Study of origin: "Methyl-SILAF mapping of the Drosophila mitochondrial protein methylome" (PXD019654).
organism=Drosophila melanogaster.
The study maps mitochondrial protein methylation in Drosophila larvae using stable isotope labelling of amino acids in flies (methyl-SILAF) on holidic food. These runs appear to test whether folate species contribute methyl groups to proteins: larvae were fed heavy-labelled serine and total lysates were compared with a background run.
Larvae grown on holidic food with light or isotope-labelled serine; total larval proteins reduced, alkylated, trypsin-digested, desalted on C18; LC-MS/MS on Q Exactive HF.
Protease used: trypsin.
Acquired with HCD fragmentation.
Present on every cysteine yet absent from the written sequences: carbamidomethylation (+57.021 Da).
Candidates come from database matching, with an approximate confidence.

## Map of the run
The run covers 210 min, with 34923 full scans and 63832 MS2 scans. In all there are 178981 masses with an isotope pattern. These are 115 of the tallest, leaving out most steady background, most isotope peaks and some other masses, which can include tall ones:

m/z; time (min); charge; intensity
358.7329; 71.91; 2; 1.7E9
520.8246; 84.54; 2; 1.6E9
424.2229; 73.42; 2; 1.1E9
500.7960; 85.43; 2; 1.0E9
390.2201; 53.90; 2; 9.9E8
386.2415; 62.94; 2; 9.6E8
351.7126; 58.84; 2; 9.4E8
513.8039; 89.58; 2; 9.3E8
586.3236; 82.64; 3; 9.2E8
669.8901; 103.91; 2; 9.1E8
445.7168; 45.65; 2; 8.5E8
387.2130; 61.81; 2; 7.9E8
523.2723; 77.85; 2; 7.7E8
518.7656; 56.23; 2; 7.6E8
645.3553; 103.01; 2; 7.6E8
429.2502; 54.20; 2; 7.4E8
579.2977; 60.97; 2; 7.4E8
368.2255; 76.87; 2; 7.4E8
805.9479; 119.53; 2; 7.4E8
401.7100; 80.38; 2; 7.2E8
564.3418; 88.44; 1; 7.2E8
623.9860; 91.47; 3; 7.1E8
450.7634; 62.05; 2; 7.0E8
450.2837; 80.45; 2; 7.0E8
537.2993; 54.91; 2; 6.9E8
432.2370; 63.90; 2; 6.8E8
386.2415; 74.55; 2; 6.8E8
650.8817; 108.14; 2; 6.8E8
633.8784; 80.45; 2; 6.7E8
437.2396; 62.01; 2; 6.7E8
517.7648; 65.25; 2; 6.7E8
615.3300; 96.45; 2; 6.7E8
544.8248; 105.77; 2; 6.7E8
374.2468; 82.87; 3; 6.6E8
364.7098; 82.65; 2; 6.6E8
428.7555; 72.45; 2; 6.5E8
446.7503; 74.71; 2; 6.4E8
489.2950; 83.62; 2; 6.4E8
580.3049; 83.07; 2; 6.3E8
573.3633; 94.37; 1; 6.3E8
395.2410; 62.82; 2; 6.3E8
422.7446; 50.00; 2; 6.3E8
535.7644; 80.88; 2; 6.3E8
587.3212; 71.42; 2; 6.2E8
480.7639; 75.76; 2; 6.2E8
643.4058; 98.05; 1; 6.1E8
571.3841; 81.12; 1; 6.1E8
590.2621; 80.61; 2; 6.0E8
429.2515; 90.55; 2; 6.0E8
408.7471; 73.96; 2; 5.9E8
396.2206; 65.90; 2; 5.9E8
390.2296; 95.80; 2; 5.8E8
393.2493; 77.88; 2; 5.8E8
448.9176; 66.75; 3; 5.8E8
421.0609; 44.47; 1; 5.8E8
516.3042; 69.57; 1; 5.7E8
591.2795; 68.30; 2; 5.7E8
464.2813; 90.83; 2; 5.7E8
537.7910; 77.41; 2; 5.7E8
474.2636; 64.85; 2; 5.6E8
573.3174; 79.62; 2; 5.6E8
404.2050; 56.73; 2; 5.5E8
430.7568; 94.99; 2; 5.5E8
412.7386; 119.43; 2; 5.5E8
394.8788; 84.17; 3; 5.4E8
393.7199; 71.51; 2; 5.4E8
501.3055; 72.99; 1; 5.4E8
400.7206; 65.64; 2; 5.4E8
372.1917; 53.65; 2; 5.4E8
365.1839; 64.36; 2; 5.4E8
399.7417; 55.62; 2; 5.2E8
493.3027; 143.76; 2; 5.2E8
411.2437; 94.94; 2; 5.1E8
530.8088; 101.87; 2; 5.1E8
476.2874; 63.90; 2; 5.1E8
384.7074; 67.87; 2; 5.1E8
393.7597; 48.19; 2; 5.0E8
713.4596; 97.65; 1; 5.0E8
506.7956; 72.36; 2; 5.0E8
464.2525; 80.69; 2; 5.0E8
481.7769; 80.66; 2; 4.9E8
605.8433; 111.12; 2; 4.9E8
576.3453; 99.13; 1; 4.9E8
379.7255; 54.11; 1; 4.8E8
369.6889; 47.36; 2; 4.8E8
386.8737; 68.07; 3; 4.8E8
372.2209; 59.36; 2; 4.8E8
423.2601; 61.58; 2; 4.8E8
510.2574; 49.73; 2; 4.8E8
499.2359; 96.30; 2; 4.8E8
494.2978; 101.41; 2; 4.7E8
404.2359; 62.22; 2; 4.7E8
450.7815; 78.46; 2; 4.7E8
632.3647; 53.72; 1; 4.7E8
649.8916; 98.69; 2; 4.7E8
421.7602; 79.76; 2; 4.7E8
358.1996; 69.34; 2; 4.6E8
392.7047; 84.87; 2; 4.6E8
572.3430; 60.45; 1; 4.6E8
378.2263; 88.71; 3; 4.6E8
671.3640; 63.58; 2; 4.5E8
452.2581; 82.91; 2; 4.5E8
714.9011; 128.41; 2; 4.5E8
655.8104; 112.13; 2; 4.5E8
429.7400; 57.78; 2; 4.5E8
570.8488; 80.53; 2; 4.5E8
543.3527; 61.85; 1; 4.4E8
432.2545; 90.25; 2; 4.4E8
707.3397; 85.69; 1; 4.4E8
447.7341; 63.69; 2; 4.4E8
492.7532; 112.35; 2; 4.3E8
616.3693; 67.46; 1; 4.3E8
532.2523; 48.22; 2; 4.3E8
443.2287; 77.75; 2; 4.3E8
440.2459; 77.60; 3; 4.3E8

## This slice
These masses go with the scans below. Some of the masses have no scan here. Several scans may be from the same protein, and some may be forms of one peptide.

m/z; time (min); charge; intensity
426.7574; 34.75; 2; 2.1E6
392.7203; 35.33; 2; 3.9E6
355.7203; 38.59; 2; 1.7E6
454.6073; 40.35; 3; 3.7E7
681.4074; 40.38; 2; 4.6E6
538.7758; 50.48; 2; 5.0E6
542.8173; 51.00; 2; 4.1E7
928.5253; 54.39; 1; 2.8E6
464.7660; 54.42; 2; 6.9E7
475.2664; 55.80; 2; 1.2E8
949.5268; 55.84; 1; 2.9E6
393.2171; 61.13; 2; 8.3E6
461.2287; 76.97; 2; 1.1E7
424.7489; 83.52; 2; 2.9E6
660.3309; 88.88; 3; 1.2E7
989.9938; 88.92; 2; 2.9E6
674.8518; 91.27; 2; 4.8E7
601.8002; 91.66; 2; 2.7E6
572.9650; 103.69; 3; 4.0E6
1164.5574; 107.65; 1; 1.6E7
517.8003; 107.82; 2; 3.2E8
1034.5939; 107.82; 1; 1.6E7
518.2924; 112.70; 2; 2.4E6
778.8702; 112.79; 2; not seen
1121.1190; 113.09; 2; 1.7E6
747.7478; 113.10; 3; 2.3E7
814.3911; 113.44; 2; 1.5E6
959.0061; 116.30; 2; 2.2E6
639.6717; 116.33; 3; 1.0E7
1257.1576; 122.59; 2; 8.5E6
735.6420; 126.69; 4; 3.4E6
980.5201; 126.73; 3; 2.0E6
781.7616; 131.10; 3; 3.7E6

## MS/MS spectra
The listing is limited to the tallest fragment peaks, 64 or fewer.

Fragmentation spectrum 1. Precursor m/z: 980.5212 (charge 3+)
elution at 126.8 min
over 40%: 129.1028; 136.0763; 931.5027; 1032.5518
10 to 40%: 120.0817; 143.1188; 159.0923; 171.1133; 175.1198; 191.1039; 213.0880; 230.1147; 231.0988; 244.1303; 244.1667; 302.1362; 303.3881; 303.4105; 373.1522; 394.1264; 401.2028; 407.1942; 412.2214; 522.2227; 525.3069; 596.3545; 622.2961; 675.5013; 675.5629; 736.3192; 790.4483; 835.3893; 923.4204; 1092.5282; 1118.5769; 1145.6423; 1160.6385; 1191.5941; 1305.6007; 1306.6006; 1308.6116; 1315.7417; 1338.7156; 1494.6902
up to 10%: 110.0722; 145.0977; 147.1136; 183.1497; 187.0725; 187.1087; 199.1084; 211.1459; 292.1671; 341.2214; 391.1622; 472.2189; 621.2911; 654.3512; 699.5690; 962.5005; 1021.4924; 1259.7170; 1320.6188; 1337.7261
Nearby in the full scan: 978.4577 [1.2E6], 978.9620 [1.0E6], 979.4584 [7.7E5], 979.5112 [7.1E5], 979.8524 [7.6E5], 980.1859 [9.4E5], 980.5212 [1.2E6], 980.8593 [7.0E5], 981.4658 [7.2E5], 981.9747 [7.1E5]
Identified fragments: y1 = 175.1198 | y5 = 622.2961 | y8 = 931.5027 | y9 = 1032.5518 | y10 = 1145.6423 | y12 = 1315.7417 | b2 = 292.1671 | b3 = 407.1942 | b4 = 522.2227 | b5 = 621.2911 | b6 = 736.3192 | b7 = 835.3893 | b9 = 1021.4924 | b10 = 1092.5282 | b11 = 1191.5941 | b14 = 1494.6902 | int(VA-CO) = 143.1188 | int(VA) = 171.1133 | int(PI-CO) = 183.1497 | int(AD) = 187.0725 | int(VS) = 187.1087 | int(TP) = 199.1084 | int(PI) = 211.1459 | int(DK) = 244.1303 | int(DVS) = 302.1362 | int(YDD) = 394.1264 | int(VDVS) = 401.2028 | F immonium = 120.0817 | Y immonium = 136.0763
Possible identities: {"KYDDVDVSVAVSTDKGLITPIVFNADR via the M+2 peak": "high"}

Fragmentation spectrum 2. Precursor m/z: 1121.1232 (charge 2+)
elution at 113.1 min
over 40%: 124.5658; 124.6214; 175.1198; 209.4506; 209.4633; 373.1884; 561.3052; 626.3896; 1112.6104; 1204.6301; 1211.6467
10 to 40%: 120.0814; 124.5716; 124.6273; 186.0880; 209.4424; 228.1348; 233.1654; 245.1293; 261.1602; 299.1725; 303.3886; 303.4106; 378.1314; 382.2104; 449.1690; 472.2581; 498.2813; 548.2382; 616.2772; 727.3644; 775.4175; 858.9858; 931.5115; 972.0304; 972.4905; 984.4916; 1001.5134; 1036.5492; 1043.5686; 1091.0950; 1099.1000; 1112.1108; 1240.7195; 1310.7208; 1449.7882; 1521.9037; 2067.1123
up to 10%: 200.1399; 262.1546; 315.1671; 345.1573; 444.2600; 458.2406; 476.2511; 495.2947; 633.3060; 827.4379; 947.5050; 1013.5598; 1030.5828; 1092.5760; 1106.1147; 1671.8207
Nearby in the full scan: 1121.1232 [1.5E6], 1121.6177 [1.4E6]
Identified fragments: y1 = 175.1198 | y5 = 633.3060 | y9 = 1001.5134 | y11 = 1211.6467 | y12 = 1310.7208 | y15++ = 858.9858 | y17++ = 972.0304 | b2 = 186.0880 | b3 = 299.1725 | b7 = 775.4175 | b8 = 931.5115 | b9 = 1030.5828 | b11 = 1240.7195 | b14 = 1521.9037 | b19 = 2067.1123 | y5-NH3 = 616.2772 | y9-NH3 = 984.4916 | y13-NH3 = 1449.7882 | b9-NH3 = 1013.5598 | precursor-H2O++ = 1112.1108 | precursor-NH3++ = 1112.6104
Possible identities: {"ANLPEHIRVPLPALSPTMER": "high"}

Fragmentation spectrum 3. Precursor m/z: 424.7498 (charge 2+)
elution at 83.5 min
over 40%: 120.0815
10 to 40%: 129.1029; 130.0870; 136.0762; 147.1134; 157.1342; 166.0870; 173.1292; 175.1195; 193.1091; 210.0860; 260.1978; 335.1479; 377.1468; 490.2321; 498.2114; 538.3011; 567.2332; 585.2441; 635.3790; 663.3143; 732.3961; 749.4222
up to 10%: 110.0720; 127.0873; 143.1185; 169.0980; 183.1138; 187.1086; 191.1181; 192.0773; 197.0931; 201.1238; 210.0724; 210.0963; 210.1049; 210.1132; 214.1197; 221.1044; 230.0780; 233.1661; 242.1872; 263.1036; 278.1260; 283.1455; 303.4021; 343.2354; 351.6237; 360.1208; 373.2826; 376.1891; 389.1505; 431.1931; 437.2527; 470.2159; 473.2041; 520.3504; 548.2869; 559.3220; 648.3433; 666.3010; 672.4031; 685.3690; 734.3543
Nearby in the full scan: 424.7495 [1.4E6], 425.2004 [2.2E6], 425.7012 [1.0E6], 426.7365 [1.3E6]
Identified fragments: y1 = 147.1134 | y2 = 260.1978 | y3 = 373.2826 | y4 = 520.3504 | y5 = 635.3790 | y6 = 749.4222 | b2 = 214.1197 | y1-H2O = 129.1029 | y1-NH3 = 130.0870 | y2-H2O = 242.1872 | y6-NH3 = 732.3961 | b2-NH3 = 197.0931 | int(DFI) = 376.1891 | int(NDF) = 377.1468 | int(NDFI) = 490.2321 | F immonium = 120.0815
Possible identities: {"VNDFIIK": "high"}

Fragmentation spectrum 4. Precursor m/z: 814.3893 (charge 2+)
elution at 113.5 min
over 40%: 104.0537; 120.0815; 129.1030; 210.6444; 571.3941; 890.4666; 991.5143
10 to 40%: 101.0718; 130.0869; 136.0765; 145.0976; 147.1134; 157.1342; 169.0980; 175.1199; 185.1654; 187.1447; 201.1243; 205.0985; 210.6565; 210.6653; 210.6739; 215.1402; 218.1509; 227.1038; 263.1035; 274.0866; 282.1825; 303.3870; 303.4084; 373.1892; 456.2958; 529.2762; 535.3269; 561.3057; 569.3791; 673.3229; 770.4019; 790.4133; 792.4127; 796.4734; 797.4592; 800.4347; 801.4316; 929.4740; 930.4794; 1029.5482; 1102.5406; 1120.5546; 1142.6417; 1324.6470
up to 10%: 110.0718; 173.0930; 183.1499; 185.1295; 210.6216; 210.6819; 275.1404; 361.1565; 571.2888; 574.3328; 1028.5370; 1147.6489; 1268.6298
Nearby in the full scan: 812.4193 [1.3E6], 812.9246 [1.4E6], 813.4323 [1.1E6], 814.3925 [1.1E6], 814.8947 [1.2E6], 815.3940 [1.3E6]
Identified fragments: y1 = 147.1134 | y2 = 218.1509 | y5 = 535.3269 | y8 = 890.4666 | y9 = 991.5143 | y10 = 1120.5546 | y12 = 1324.6470 | b2 = 173.0930 | b4 = 361.1565 | y1-H2O = 129.1030 | y1-NH3 = 130.0869 | y2-NH3 = 201.1243 | y10-H2O = 1102.5406 | a2 = 145.0976 | int(PEEGFL) = 673.3229 | M immonium = 104.0537 | F immonium = 120.0815
Possible identities: {"ATMGFETPEEGFLAK": "high"}

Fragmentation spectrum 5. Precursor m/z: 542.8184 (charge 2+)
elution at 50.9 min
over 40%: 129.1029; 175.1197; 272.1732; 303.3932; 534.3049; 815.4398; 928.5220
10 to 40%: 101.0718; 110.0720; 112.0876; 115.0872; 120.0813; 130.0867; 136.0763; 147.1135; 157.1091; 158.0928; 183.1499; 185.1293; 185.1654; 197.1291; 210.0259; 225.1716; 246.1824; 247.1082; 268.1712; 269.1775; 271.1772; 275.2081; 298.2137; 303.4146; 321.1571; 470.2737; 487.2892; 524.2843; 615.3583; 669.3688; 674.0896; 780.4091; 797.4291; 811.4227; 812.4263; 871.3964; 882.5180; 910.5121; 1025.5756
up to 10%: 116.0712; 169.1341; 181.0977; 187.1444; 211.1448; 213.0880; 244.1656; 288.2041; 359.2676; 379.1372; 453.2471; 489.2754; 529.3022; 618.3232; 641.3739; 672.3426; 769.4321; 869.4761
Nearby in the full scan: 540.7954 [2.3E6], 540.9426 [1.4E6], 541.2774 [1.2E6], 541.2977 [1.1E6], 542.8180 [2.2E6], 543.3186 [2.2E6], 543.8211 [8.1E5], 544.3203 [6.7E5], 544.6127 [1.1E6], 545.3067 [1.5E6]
Identified fragments: y1 = 175.1197 | y2 = 288.2041 | y5 = 615.3583 | y7 = 815.4398 | y8 = 928.5220 | b4 = 470.2737 | b6 = 669.3688 | b7 = 797.4291 | b8 = 910.5121 | y1-H2O = 157.1091 | y1-NH3 = 158.0928 | y2-NH3 = 271.1772 | b4-NH3 = 453.2471 | b5-NH3 = 524.2843 | b7-NH3 = 780.4091 | a6 = 641.3739 | a7 = 769.4321 | a8 = 882.5180 | precursor-NH3++ = 534.3049 | Q immonium = 101.0718 | R-NH3 immonium = 112.0876
Possible identities: {"RLAEAQQLR": "high"}

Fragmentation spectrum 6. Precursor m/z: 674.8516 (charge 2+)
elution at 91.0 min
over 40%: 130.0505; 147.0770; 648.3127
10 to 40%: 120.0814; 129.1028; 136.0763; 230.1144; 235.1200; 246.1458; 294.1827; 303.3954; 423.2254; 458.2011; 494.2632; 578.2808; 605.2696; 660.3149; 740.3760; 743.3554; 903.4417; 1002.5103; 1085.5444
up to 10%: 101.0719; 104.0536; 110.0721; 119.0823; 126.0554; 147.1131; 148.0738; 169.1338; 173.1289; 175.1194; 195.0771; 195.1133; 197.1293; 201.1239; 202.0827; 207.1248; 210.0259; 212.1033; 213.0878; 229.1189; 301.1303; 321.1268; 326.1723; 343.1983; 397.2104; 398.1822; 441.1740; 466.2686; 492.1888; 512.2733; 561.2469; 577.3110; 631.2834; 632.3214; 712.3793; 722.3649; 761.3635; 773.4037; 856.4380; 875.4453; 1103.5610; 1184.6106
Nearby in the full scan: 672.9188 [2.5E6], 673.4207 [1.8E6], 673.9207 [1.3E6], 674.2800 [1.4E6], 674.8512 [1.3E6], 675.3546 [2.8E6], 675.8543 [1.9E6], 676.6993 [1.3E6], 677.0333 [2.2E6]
Identified fragments: y1 = 147.0770 | y2 = 246.1458 | b2 = 230.1144 | b3 = 343.1983 | b5 = 577.3110 | b6 = 740.3760 | b7 = 903.4417 | b8 = 1002.5103 | b9 = 1103.5610 | y1-NH3 = 130.0505 | y2-NH3 = 229.1189 | b2-H2O = 212.1033 | b2-NH3 = 213.0878 | b3-NH3 = 326.1723 | b4-NH3 = 423.2254 | b6-H2O = 722.3649 | b9-H2O = 1085.5444 | b10-H2O = 1184.6106 | a6 = 712.3793 | a7 = 875.4453 | int(VT-CO) = 173.1289 | int(VT) = 201.1239 | int(PH-CO) = 207.1248 | int(PH) = 235.1200 | int(HY) = 301.1303 | int(PHY) = 398.1822 | int(PHYY) = 561.2469 | int(PHYYV) = 660.3149 | int(PHYYVT) = 761.3635 | Q immonium = 101.0719 | H immonium = 110.0721 | Y immonium = 136.0763
Possible identities: {"TQLPHYYVTVQ": "high"}

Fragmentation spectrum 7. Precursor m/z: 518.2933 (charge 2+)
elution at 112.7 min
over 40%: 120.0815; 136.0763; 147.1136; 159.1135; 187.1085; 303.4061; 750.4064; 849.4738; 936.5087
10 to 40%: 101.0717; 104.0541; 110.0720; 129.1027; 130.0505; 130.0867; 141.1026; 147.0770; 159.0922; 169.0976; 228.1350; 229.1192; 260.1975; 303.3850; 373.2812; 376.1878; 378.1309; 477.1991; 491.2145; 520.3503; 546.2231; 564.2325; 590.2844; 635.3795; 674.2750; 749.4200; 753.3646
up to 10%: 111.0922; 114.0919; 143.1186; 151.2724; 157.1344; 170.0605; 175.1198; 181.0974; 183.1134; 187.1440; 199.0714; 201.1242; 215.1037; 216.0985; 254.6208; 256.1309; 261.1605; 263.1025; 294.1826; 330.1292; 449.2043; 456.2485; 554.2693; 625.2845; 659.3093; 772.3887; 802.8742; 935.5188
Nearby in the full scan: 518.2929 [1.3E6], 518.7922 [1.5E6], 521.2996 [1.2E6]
Against scan 3, the neutral mass is about 187.09 Da heavier. The peaks in common include scan 3's y1, y2, y3, y4 and y5. Shifted by that mass: scan 3's y6 to 936.5087 (y8 here).
Identified fragments: y1 = 147.1136 | y2 = 260.1975 | y3 = 373.2812 | y4 = 520.3503 | y5 = 635.3795 | y6 = 750.4064 | y7 = 849.4738 | y8 = 936.5087 | b2 = 187.1085 | y1-H2O = 129.1027 | y1-NH3 = 130.0867 | b2-H2O = 169.0976 | a2 = 159.1135 | int(VN(deam)) = 215.1037 | int(FI) = 261.1605 | int(DF) = 263.1025 | int(VN(deam)D) = 330.1292 | int(DFI) = 376.1878 | int(N(deam)DF) = 378.1309 | int(VN(deam)DF) = 477.1991 | int(N(deam)DFI) = 491.2145 | F immonium = 120.0815
Possible identities: {"VSVN(deam)DFIIK": "high"}

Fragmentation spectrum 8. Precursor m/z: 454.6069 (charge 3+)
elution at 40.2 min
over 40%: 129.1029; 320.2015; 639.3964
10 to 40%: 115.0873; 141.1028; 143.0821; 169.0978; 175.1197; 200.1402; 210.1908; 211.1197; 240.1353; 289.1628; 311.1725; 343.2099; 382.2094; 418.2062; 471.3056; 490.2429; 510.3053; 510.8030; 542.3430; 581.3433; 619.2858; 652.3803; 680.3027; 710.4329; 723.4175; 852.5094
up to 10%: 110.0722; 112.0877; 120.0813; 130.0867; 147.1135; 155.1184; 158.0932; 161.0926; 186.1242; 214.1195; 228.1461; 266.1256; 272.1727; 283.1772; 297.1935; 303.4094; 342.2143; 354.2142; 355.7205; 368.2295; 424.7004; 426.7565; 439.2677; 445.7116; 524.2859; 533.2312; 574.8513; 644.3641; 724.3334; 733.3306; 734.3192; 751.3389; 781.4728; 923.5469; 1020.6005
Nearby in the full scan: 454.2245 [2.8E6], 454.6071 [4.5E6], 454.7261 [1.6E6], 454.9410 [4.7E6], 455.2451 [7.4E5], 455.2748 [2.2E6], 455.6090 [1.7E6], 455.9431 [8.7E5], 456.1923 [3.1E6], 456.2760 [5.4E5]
Identified fragments: y1 = 175.1197 | y2 = 272.1727 | y3 = 343.2099 | y4 = 471.3056 | y5 = 542.3430 | y6 = 639.3964 | y6++ = 320.2015 | y7 = 710.4329 | y7++ = 355.7205 | y8 = 781.4728 | y9 = 852.5094 | y9++ = 426.7565 | y10 = 923.5469 | y11 = 1020.6005 | y11++ = 510.8030 | y12++ = 574.8513 | b2 = 143.0821 | b3 = 214.1195 | b4 = 342.2143 | b5 = 439.2677 | b6 = 510.3053 | b7 = 581.3433 | b8 = 652.3803 | b9 = 723.4175 | y1-NH3 = 158.0932 | a2 = 115.0873 | a3 = 186.1242 | int(PA-CO) = 141.1028 | int(PA) = 169.0978 | int(AK) = 200.1402 | int(PAA) = 240.1353 | int(AKP) = 297.1935 | int(PAAA) = 311.1725 | int(AAKP) = 368.2295 | int(PAAAA) = 382.2094 | R-NH3 immonium = 112.0877
Possible identities: {"AAAKPAAAAPAKAPR": "high"}

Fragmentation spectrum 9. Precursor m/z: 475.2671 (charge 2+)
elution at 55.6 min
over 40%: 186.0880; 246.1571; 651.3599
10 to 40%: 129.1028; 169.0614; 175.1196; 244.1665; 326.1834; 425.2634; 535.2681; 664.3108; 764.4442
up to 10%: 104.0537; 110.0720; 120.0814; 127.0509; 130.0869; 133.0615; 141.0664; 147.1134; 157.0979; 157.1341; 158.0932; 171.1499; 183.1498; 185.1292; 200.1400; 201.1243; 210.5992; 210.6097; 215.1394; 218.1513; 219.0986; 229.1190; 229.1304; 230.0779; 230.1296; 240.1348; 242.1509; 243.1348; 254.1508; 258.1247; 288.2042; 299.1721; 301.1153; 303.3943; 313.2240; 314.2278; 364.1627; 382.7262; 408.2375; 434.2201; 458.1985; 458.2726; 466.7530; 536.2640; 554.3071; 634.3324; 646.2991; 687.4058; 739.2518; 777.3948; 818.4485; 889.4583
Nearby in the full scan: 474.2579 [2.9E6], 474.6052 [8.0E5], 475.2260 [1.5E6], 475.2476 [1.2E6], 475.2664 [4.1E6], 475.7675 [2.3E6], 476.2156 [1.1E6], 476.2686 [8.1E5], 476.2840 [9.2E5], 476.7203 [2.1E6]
Against scan 2, this peptide measures about 1291.71 Da lighter. The peaks in common include that scan's b2, b3 and y1. Shifted by that mass, divided by the ion's charge: scan 2's y17++ to 326.1834 (y5++ here).
Identified fragments: y1 = 175.1196 | y2 = 288.2042 | y3 = 425.2634 | y4 = 554.3071 | y5 = 651.3599 | y5++ = 326.1834 | y6 = 764.4442 | y6++ = 382.7262 | b2 = 186.0880 | b3 = 299.1721 | y3-NH3 = 408.2375 | y5-NH3 = 634.3324 | b2-NH3 = 169.0614 | a2 = 158.0932 | precursor-NH3++ = 466.7530 | int(PEH) = 364.1627 | H immonium = 110.0720
Possible identities: {"ANLPEHIR": "high"}

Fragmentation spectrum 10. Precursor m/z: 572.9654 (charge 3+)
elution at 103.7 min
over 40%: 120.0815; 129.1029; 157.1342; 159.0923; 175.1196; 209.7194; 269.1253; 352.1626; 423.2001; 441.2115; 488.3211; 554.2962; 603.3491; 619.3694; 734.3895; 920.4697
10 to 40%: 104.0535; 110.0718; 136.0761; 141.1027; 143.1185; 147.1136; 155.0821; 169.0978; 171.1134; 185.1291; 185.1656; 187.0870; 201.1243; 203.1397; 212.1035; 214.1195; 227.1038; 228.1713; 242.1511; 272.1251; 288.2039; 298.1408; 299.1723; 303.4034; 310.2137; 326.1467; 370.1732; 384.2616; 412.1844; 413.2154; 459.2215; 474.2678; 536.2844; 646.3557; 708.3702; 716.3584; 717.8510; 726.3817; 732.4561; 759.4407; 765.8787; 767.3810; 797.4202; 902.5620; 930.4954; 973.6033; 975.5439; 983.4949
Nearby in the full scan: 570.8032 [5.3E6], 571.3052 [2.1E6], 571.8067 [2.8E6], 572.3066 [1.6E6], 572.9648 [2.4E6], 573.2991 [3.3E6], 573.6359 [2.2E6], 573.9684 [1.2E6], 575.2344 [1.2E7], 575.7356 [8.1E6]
Identified fragments: y1 = 175.1196 | y2 = 288.2039 | y4 = 488.3211 | y5 = 603.3491 | y6 = 734.3895 | y7 = 920.4697 | b2 = 228.1713 | b7 = 726.3817 | b8 = 797.4202 | b9 = 983.4949 | b7-H2O = 708.3702 | int(PEA) = 298.1408 | int(PEAN) = 412.1844 | M immonium = 104.0535 | W immonium = 159.0923
Possible identities: {"KVPEANSAWMDTVIR": "high"}

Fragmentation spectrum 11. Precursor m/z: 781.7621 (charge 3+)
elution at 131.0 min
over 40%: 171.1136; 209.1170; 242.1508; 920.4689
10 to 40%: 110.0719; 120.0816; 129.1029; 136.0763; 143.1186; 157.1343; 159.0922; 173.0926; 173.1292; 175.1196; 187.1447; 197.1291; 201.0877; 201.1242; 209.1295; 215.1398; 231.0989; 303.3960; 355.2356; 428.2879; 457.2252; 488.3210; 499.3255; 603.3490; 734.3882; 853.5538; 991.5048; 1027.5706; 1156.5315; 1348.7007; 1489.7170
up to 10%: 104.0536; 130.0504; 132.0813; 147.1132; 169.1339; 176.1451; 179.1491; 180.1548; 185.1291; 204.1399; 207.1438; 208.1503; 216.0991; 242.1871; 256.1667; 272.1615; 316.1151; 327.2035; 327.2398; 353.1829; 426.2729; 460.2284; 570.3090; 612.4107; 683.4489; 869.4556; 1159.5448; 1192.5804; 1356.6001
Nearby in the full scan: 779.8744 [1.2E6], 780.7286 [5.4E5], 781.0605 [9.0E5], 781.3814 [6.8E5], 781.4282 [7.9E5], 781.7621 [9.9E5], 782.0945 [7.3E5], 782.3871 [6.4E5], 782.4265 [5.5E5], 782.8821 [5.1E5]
Identified fragments: y1 = 175.1196 | y4 = 488.3210 | y5 = 603.3490 | y6 = 734.3882 | y7 = 920.4689 | y8 = 991.5048 | y10 = 1192.5804 | y13 = 1489.7170 | b2 = 171.1136 | b3 = 242.1508 | b4 = 355.2356 | b5 = 426.2729 | b9 = 853.5538 | a2 = 143.1186 | a4 = 327.2398 | int(AIA) = 256.1667 | int(IAS) = 272.1615 | int(SLKV) = 428.2879 | M immonium = 104.0536 | W immonium = 159.0922
Possible identities: {"AVAIASLKVPEANSAWMDTVIR via the M+1 peak": "high"}

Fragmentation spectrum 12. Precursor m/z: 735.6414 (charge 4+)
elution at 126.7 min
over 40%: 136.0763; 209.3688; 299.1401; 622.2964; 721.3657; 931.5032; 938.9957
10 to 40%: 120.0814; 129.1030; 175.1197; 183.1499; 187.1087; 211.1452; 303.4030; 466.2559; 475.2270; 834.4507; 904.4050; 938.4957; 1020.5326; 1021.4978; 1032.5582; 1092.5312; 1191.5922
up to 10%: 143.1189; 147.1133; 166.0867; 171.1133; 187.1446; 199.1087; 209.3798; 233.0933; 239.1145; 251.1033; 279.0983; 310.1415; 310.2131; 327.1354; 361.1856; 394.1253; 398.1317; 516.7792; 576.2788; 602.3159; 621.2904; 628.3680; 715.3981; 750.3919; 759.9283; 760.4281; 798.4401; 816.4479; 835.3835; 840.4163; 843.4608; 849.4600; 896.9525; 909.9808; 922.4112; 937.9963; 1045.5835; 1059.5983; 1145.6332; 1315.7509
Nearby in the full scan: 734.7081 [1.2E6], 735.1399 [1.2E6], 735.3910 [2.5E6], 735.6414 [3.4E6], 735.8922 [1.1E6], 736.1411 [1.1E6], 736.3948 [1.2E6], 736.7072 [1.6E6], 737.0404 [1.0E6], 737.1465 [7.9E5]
Identified fragments: y1 = 175.1197 | y3 = 361.1856 | y4 = 475.2270 | y5 = 622.2964 | y6 = 721.3657 | y7 = 834.4507 | y8 = 931.5032 | y8++ = 466.2559 | y9 = 1032.5582 | y9++ = 516.7792 | y10 = 1145.6332 | y12 = 1315.7509 | b5 = 621.2904 | b7 = 835.3835 | b8 = 922.4112 | b9 = 1021.4978 | b10 = 1092.5312 | b11 = 1191.5922 | b16++ = 840.4163 | b17++ = 896.9525 | y7-H2O = 816.4479 | b8-H2O = 904.4050 | int(VA-CO) = 143.1189 | int(VA) = 171.1133 | int(PI-CO) = 183.1499 | int(VS) = 187.1087 | int(TP) = 199.1087 | int(PI) = 211.1452 | int(YD-CO) = 251.1033 | int(YD) = 279.0983 | int(PIV) = 310.2131 | int(YDD) = 394.1253 | F immonium = 120.0814 | Y immonium = 136.0763
Possible identities: {"KYDDVDVSVAVSTDKGLITPIVFNADR via the M+2 peak": "high"}

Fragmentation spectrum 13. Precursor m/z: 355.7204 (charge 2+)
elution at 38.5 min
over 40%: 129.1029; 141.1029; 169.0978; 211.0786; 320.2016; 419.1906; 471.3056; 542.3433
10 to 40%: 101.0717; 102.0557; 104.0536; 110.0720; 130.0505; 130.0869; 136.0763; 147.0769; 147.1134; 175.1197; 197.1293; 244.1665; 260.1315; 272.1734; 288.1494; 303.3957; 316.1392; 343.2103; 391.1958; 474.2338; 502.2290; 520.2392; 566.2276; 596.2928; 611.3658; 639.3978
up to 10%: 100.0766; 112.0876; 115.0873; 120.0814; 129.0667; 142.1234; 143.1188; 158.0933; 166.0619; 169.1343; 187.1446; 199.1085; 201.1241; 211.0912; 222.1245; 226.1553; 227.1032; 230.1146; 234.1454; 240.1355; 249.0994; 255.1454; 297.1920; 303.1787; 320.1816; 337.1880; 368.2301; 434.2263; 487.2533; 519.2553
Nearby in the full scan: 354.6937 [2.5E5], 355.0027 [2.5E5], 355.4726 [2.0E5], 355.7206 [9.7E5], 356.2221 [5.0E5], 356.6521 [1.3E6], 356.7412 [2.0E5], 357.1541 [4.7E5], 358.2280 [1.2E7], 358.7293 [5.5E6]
Relative to scan 8, the neutral mass is about 651.37 Da lighter. Shared peaks include scan 8's y1, y2, y3, y4, y5, y6 and y6++.
Identified fragments: y1 = 175.1197 | y2 = 272.1734 | y3 = 343.2103 | y4 = 471.3056 | y5 = 542.3433 | y6 = 639.3978 | y6++ = 320.2016 | b2 = 169.0978 | b3 = 240.1355 | b4 = 368.2301 | y1-NH3 = 158.0933 | y2-NH3 = 255.1454 | b3-H2O = 222.1245 | a2 = 141.1029 | int(PAK) = 297.1920 | R-NH3 immonium = 112.0876
Possible identities: {"APAKAPR": "high"}

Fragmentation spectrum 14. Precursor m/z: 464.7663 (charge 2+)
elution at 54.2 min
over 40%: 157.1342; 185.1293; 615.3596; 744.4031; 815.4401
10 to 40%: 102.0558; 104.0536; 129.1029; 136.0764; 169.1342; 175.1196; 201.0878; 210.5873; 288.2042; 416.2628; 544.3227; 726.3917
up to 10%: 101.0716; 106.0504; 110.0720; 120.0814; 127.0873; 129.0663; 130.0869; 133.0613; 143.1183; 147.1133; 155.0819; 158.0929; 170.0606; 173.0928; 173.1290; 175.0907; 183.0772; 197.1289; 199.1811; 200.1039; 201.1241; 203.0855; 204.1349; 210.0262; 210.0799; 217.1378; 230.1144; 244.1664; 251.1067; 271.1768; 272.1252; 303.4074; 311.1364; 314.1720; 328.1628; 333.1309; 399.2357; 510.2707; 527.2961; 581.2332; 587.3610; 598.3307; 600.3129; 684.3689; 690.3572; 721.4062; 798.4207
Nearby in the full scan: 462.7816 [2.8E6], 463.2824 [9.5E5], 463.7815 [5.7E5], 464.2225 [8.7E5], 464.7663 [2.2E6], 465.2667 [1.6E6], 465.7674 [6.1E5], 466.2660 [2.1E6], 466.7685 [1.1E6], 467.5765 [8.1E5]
Relative to scan 5, the neutral mass is about 156.10 Da lighter. Recurring here: scan 5's y1, y2, y5 and y7. Moved by the same mass: that scan's b4 to 314.1720 (b3 here).
Identified fragments: y1 = 175.1196 | y2 = 288.2042 | y3 = 416.2628 | y4 = 544.3227 | y5 = 615.3596 | y6 = 744.4031 | y7 = 815.4401 | b2 = 185.1293 | b3 = 314.1720 | y1-NH3 = 158.0929 | y2-NH3 = 271.1768 | y3-NH3 = 399.2357 | y4-NH3 = 527.2961 | y5-NH3 = 598.3307 | y6-H2O = 726.3917 | y7-NH3 = 798.4207 | a2 = 157.1342 | int(AE-CO) = 173.0928 | int(AE-H2O) = 183.0772 | int(AQ) = 200.1039 | int(AE) = 201.0878 | int(AEA) = 272.1252 | int(AQQ) = 328.1628 | Q immonium = 101.0716 | E immonium = 102.0558
Possible identities: {"LAEAQQLR": "high"}

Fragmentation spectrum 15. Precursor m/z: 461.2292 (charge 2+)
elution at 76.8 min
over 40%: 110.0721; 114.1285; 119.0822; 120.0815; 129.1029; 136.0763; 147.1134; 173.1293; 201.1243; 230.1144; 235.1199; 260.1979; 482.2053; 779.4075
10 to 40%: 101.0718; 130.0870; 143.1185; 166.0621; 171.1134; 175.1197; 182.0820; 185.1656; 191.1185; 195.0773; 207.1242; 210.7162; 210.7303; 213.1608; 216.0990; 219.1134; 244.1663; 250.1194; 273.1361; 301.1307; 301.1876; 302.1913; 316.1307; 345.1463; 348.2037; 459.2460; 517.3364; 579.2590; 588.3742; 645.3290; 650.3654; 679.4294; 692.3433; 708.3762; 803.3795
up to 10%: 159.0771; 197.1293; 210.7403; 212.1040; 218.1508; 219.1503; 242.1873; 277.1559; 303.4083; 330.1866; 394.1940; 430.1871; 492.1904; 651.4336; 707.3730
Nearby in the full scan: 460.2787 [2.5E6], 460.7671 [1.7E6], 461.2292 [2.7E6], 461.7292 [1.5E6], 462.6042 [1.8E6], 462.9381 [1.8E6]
Identified fragments: y1 = 182.0820 | y2 = 345.1463 | y3 = 482.2053 | y4 = 579.2590 | y5 = 692.3433 | b2 = 230.1144 | y6-NH3 = 803.3795 | b2-H2O = 212.1040 | Q immonium = 101.0718 | H immonium = 110.0721 | Y immonium = 136.0763
Possible identities: {"TQLPHYY": "high"}

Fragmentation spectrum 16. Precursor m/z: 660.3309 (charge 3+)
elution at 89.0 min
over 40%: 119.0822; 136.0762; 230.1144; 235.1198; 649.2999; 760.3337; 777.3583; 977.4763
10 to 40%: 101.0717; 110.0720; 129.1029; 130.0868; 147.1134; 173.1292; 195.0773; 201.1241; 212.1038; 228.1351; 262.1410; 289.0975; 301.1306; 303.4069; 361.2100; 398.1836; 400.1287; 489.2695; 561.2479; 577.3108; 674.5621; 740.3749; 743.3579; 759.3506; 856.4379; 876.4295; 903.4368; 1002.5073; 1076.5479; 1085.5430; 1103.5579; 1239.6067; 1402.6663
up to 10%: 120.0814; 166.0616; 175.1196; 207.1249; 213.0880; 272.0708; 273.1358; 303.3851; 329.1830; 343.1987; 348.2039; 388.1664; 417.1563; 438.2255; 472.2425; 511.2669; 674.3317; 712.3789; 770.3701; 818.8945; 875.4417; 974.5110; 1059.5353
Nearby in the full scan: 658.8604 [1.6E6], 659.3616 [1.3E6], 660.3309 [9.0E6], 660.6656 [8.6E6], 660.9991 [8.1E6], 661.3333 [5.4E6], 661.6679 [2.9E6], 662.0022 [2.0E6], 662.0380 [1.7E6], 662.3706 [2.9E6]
Compared with scan 6, this peptide measures about 630.28 Da heavier. The peaks in common include that scan's b2, b3, b5, b6, b7, b8 and b9. Moved by the same mass: scan 6's y1 to 777.3583 (y6 here), y2 to 876.4295 (y7 here).
Identified fragments: y1 = 147.1134 | y2 = 262.1410 | y3 = 361.2100 | y4 = 489.2695 | y5 = 649.2999 | y6 = 777.3583 | y7 = 876.4295 | y8 = 977.4763 | y9 = 1076.5479 | y10 = 1239.6067 | y11 = 1402.6663 | y12++ = 770.3701 | y13++ = 818.8945 | y14++ = 875.4417 | b2 = 230.1144 | b3 = 343.1987 | b5 = 577.3108 | b6 = 740.3749 | b7 = 903.4368 | b8 = 1002.5073 | b9 = 1103.5579 | y1-H2O = 129.1029 | y1-NH3 = 130.0868 | y4-NH3 = 472.2425 | y6-H2O = 759.3506 | y6-NH3 = 760.3337 | b2-H2O = 212.1038 | b2-NH3 = 213.0880 | b9-H2O = 1085.5430 | a6 = 712.3789 | a8 = 974.5110 | int(VT-CO) = 173.1292 | int(VT) = 201.1241 | int(PH-CO) = 207.1249 | int(VQ) = 228.1351 | int(PH) = 235.1198 | int(HY-CO) = 273.1358 | int(QC) = 289.0975 | int(HY) = 301.1306 | int(TVQ) = 329.1830 | int(LPH) = 348.2039 | int(VQC) = 388.1664 | int(PHY) = 398.1836 | int(QCQ) = 417.1563 | int(LPHY) = 511.2669 | int(PHYY) = 561.2479 | Q immonium = 101.0717 | H immonium = 110.0720 | Y immonium = 136.0762
Possible identities: {"TQLPHYYVTVQCQVDK": "high"}

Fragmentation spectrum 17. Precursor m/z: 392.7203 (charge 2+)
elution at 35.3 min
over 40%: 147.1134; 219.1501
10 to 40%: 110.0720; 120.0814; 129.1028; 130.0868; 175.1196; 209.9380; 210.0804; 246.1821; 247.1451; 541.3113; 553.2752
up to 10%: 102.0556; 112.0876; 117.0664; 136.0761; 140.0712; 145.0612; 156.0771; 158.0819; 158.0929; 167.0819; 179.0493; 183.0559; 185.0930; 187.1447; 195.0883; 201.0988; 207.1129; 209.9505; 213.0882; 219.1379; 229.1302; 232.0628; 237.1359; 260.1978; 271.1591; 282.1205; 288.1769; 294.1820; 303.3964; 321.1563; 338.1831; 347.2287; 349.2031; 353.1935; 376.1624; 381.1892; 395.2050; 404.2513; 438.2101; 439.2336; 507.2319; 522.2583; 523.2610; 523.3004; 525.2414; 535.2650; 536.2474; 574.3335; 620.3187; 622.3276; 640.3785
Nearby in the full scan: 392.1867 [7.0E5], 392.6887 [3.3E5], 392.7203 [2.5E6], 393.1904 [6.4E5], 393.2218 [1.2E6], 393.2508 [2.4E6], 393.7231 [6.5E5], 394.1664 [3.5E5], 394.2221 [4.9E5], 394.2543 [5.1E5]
Identified fragments: y1 = 147.1134 | y2 = 260.1978 | y3 = 347.2287 | y4 = 404.2513 | y5 = 541.3113 | y5++ = 271.1591 | y6 = 640.3785 | y7++ = 349.2031 | b2 = 145.0612 | b4 = 381.1892 | b5 = 438.2101 | b6 = 525.2414 | y1-H2O = 129.1028 | y1-NH3 = 130.0868 | y5-H2O = 523.3004 | b6-H2O = 507.2319 | b7-H2O = 620.3187 | a2 = 117.0664 | a4 = 353.1935 | int(HGS) = 282.1205 | int(HGSI) = 395.2050 | H immonium = 110.0720
Possible identities: {"SGVHGSIK": "high"}

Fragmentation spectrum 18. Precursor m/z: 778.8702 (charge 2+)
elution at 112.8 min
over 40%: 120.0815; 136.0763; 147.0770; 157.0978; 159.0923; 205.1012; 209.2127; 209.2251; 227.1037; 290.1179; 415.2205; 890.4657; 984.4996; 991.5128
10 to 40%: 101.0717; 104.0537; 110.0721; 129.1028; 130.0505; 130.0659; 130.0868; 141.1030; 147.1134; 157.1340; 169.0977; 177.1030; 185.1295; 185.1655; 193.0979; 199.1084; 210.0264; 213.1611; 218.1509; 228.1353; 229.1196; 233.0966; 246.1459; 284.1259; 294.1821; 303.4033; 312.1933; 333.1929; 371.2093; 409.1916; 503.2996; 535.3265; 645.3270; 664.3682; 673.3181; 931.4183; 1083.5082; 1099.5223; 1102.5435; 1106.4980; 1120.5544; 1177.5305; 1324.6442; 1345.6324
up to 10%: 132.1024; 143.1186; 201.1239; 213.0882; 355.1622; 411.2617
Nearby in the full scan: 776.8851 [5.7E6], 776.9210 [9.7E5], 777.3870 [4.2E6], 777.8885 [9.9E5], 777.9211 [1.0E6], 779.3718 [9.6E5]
Compared with scan 4, the neutral mass is about 71.04 Da lighter. Shared peaks include scan 4's y1, y2, y5, y8, y9, y10 and y12. Shifted by that mass: scan 4's b4 to 290.1179 (b3 here).
Identified fragments: y1 = 147.1134 | y2 = 218.1509 | y5 = 535.3265 | y6 = 664.3682 | y8 = 890.4657 | y9 = 991.5128 | y10 = 1120.5544 | y12 = 1324.6442 | b2 = 233.0966 | b3 = 290.1179 | y1-H2O = 129.1028 | y1-NH3 = 130.0868 | y2-NH3 = 201.1239 | y10-H2O = 1102.5435 | a2 = 205.1012 | int(PEEGFL) = 673.3181 | M immonium = 104.0537 | F immonium = 120.0815
Possible identities: {"TMGFETPEEGFLAK": "high"}

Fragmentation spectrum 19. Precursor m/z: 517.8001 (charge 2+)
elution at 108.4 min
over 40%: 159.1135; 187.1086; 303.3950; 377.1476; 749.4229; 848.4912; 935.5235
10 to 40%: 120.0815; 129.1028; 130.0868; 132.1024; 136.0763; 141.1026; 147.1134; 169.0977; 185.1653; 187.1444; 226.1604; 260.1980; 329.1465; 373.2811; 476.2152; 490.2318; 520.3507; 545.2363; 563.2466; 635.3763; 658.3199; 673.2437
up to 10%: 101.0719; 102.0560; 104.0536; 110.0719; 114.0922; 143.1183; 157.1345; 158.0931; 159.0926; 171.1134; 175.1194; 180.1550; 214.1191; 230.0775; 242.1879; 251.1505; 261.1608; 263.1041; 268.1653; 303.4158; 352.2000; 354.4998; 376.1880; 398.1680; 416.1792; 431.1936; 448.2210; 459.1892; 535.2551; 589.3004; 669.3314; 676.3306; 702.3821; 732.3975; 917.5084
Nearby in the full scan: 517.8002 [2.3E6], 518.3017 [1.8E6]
Relative to scan 7, the neutral mass is about 0.99 Da lighter. Shared peaks include scan 7's b2, y1, y2, y3, y4 and y5. Shifted by that mass: scan 7's y6 to 749.4229, y7 to 848.4912, y8 to 935.5235.
Identified fragments: y1 = 147.1134 | y2 = 260.1980 | y3 = 373.2811 | y4 = 520.3507 | y5 = 635.3763 | y6 = 749.4229 | y7 = 848.4912 | y8 = 935.5235 | b2 = 187.1086 | y1-H2O = 129.1028 | y1-NH3 = 130.0868 | y2-H2O = 242.1879 | y6-NH3 = 732.3975 | y8-H2O = 917.5084 | b2-H2O = 169.0977 | b3-H2O = 268.1653 | a2 = 159.1135 | int(VN) = 214.1191 | int(ND) = 230.0775 | int(FI) = 261.1608 | int(DF) = 263.1041 | int(VND) = 329.1465 | int(DFI) = 376.1880 | int(NDF) = 377.1476 | int(SVND) = 416.1792 | int(VNDF) = 476.2152 | int(NDFI) = 490.2318 | F immonium = 120.0815
Possible identities: {"VSVNDFIIK": "high"}

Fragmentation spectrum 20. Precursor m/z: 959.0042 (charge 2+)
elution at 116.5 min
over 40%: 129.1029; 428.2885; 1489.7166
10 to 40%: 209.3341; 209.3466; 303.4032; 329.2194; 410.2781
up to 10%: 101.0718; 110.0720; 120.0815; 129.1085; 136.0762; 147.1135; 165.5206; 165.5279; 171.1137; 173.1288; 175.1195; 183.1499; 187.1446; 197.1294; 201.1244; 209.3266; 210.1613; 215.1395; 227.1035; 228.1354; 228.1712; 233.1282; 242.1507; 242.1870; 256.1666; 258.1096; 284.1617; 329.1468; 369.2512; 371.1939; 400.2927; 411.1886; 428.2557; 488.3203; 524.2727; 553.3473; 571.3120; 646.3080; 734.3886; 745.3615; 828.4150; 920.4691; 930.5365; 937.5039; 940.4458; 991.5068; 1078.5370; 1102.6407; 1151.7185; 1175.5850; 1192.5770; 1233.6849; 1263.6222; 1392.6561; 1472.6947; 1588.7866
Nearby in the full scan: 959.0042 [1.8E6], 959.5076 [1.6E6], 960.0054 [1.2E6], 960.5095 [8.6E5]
Compared with scan 10, this peptide measures about 200.12 Da heavier. Recurring here: that scan's y1, y4, y6 and y7. Shifted by that mass: scan 10's b2 to 428.2885 (b4 here).
Identified fragments: y1 = 175.1195 | y4 = 488.3203 | y6 = 734.3886 | y7 = 920.4691 | y8 = 991.5068 | y9 = 1078.5370 | y10 = 1192.5770 | y11 = 1263.6222 | y12 = 1392.6561 | y13 = 1489.7166 | y13++ = 745.3615 | y14 = 1588.7866 | b2 = 201.1244 | b3 = 329.2194 | b4 = 428.2885 | y13-NH3 = 1472.6947 | b4-H2O = 410.2781 | a2 = 173.1288 | a4 = 400.2927 | int(VP) = 197.1294 | int(PE) = 227.1035 | int(KV) = 228.1712 | int(LK) = 242.1870
Possible identities: {"SLKVPEANSAWMDTVIR": "high"}

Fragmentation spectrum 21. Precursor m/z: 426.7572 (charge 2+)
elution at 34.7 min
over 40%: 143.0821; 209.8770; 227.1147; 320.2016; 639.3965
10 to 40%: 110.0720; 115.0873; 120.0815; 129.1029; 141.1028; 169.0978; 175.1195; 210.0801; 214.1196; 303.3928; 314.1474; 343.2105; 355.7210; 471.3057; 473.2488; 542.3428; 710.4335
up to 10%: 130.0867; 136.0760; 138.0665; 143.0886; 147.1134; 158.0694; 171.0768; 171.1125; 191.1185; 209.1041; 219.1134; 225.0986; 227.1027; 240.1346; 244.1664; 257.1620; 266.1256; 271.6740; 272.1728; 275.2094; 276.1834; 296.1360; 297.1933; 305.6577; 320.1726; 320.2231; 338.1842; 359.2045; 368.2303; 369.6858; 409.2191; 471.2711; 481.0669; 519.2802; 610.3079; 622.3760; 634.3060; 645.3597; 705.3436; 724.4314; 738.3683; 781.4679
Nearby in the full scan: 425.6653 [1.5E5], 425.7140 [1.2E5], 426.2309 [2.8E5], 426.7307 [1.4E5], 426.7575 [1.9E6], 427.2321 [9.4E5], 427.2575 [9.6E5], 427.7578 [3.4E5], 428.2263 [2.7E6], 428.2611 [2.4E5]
Relative to scan 13, the neutral mass is about 142.07 Da heavier. Shared peaks include that scan's y1, y2, y3, y4, y5, y6 and y6++.
Identified fragments: y1 = 175.1195 | y2 = 272.1728 | y3 = 343.2105 | y4 = 471.3057 | y5 = 542.3428 | y5++ = 271.6740 | y6 = 639.3965 | y6++ = 320.2016 | y7 = 710.4335 | y7++ = 355.7210 | y8 = 781.4679 | b2 = 143.0821 | b3 = 214.1196 | y6-NH3 = 622.3760 | a2 = 115.0873 | int(AP-CO) = 141.1028 | int(AP) = 169.0978 | int(AAP) = 240.1346 | int(PAK) = 297.1933 | int(APAK) = 368.2303
Possible identities: {"AAAPAKAPR": "high"}

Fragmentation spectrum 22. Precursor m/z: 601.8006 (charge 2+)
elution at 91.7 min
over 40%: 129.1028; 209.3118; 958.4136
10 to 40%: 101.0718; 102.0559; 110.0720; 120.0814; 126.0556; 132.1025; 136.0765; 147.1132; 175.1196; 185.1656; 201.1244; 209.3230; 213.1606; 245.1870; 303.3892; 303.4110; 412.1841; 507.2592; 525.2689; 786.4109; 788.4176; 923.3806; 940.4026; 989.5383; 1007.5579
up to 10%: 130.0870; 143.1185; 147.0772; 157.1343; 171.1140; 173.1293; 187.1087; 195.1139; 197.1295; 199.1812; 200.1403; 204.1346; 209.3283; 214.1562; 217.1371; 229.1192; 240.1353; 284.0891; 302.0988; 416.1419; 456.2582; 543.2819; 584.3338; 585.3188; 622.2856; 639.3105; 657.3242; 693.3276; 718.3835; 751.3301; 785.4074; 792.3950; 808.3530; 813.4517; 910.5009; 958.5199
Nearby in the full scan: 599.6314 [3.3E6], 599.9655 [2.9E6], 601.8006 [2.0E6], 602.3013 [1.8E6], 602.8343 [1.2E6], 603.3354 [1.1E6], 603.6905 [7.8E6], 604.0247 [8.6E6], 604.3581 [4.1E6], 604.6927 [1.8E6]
Identified fragments: y1 = 132.1025 | y2 = 245.1870 | b3 = 302.0988 | b5 = 543.2819 | b6 = 657.3242 | b9 = 958.4136 | b3-H2O = 284.0891 | b4-H2O = 412.1841 | b5-H2O = 525.2689 | b6-H2O = 639.3105 | b9-H2O = 940.4026 | a1 = 102.0559 | int(NEGD) = 416.1419
Possible identities: {"EGDKLNEGDLL": "high"}

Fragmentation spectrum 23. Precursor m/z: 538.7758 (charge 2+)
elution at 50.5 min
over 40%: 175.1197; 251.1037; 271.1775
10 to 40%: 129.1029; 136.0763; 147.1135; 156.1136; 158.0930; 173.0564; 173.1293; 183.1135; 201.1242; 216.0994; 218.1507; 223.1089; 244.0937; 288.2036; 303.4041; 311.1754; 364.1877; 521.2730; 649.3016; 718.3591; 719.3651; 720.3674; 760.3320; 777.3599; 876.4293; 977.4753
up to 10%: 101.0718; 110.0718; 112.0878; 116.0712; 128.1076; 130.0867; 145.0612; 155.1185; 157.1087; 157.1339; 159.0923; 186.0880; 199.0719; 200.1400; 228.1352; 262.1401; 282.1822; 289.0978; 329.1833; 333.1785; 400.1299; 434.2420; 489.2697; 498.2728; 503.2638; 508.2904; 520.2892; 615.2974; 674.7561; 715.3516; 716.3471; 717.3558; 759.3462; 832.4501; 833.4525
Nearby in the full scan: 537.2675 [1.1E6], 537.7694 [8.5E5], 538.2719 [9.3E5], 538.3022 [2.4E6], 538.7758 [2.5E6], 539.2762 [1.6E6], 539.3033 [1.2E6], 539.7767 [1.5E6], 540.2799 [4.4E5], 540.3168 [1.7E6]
Against scan 16, the neutral mass is about 902.43 Da lighter. Shared peaks include that scan's y1, y2, y4, y5, y6, y7 and y8. Moved by the same mass: that scan's b9 to 201.1242 (b2 here).
Identified fragments: y1 = 147.1135 | y2 = 262.1401 | y4 = 489.2697 | y5 = 649.3016 | y6 = 777.3599 | y7 = 876.4293 | y8 = 977.4753 | b2 = 201.1242 | b6 = 716.3471 | y1-H2O = 129.1029 | y1-NH3 = 130.0867 | y6-H2O = 759.3462 | y6-NH3 = 760.3320 | b2-H2O = 183.1135 | b3-H2O = 282.1822 | a2 = 173.1293 | int(TVQ-H2O) = 311.1754 | int(TVQ) = 329.1833 | Q immonium = 101.0718
Possible identities: {"VTVQCQVDK": "high"}

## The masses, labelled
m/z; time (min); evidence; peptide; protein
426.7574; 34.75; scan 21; AAAPAKAPR; Dlat
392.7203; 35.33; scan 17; SGVHGSIK; Dlat
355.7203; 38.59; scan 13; APAKAPR; Dlat
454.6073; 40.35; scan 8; AAAKPAAAAPAKAPR; Dlat
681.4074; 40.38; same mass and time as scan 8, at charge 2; AAAKPAAAAPAKAPR; Dlat
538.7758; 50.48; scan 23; VTVQCQVDK; Dlat
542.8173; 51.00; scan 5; RLAEAQQLR; Dlat
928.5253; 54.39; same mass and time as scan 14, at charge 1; LAEAQQLR; Dlat
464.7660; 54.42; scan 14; LAEAQQLR; Dlat
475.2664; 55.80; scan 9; ANLPEHIR; Dlat
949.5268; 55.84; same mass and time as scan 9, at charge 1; ANLPEHIR; Dlat
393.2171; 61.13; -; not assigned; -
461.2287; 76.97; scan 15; TQLPHYY; Dlat
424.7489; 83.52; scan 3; VNDFIIK; Dlat
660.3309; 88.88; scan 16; TQLPHYYVTVQCQVDK; Dlat
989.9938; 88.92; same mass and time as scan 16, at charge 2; TQLPHYYVTVQCQVDK; Dlat
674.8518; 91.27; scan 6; TQLPHYYVTVQ; Dlat
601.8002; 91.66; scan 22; EGDKLNEGDLL; Dlat
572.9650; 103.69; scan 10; KVPEANSAWMDTVIR; Dlat
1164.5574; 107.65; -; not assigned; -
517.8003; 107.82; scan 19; VSVNDFIIK; Dlat
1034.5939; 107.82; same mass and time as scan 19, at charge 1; VSVNDFIIK; Dlat
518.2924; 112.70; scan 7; VSVN(deam)DFIIK; Dlat
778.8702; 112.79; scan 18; TMGFETPEEGFLAK; Dlat
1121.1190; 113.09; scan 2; ANLPEHIRVPLPALSPTMER; Dlat
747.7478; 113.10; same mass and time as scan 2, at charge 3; ANLPEHIRVPLPALSPTMER; Dlat
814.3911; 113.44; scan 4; ATMGFETPEEGFLAK; Dlat
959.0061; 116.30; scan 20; SLKVPEANSAWMDTVIR; Dlat
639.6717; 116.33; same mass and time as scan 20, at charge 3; SLKVPEANSAWMDTVIR; Dlat
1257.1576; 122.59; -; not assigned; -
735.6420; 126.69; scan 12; KYDDVDVSVAVSTDKGLITPIVFNADR via the M+2 peak; Dlat
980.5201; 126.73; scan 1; KYDDVDVSVAVSTDKGLITPIVFNADR via the M+2 peak; Dlat
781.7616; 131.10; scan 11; AVAIASLKVPEANSAWMDTVIR via the M+1 peak; Dlat

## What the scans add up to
- Scans 1, 2, 3, 4, 5, 6, 7, 8, 9, 10, 11, 12, 13, 14, 15, 16, 17, 18, 19, 20, 21, 22 and 23: 21 peptides of dihydrolipoyllysine-residue acetyltransferase (Dlat, Q9VM14). These scans cover residues 75-94, 104-114, 122-136, 233-241, 247-254, 263-277, 304-319 and 338-395 of its 512 residues.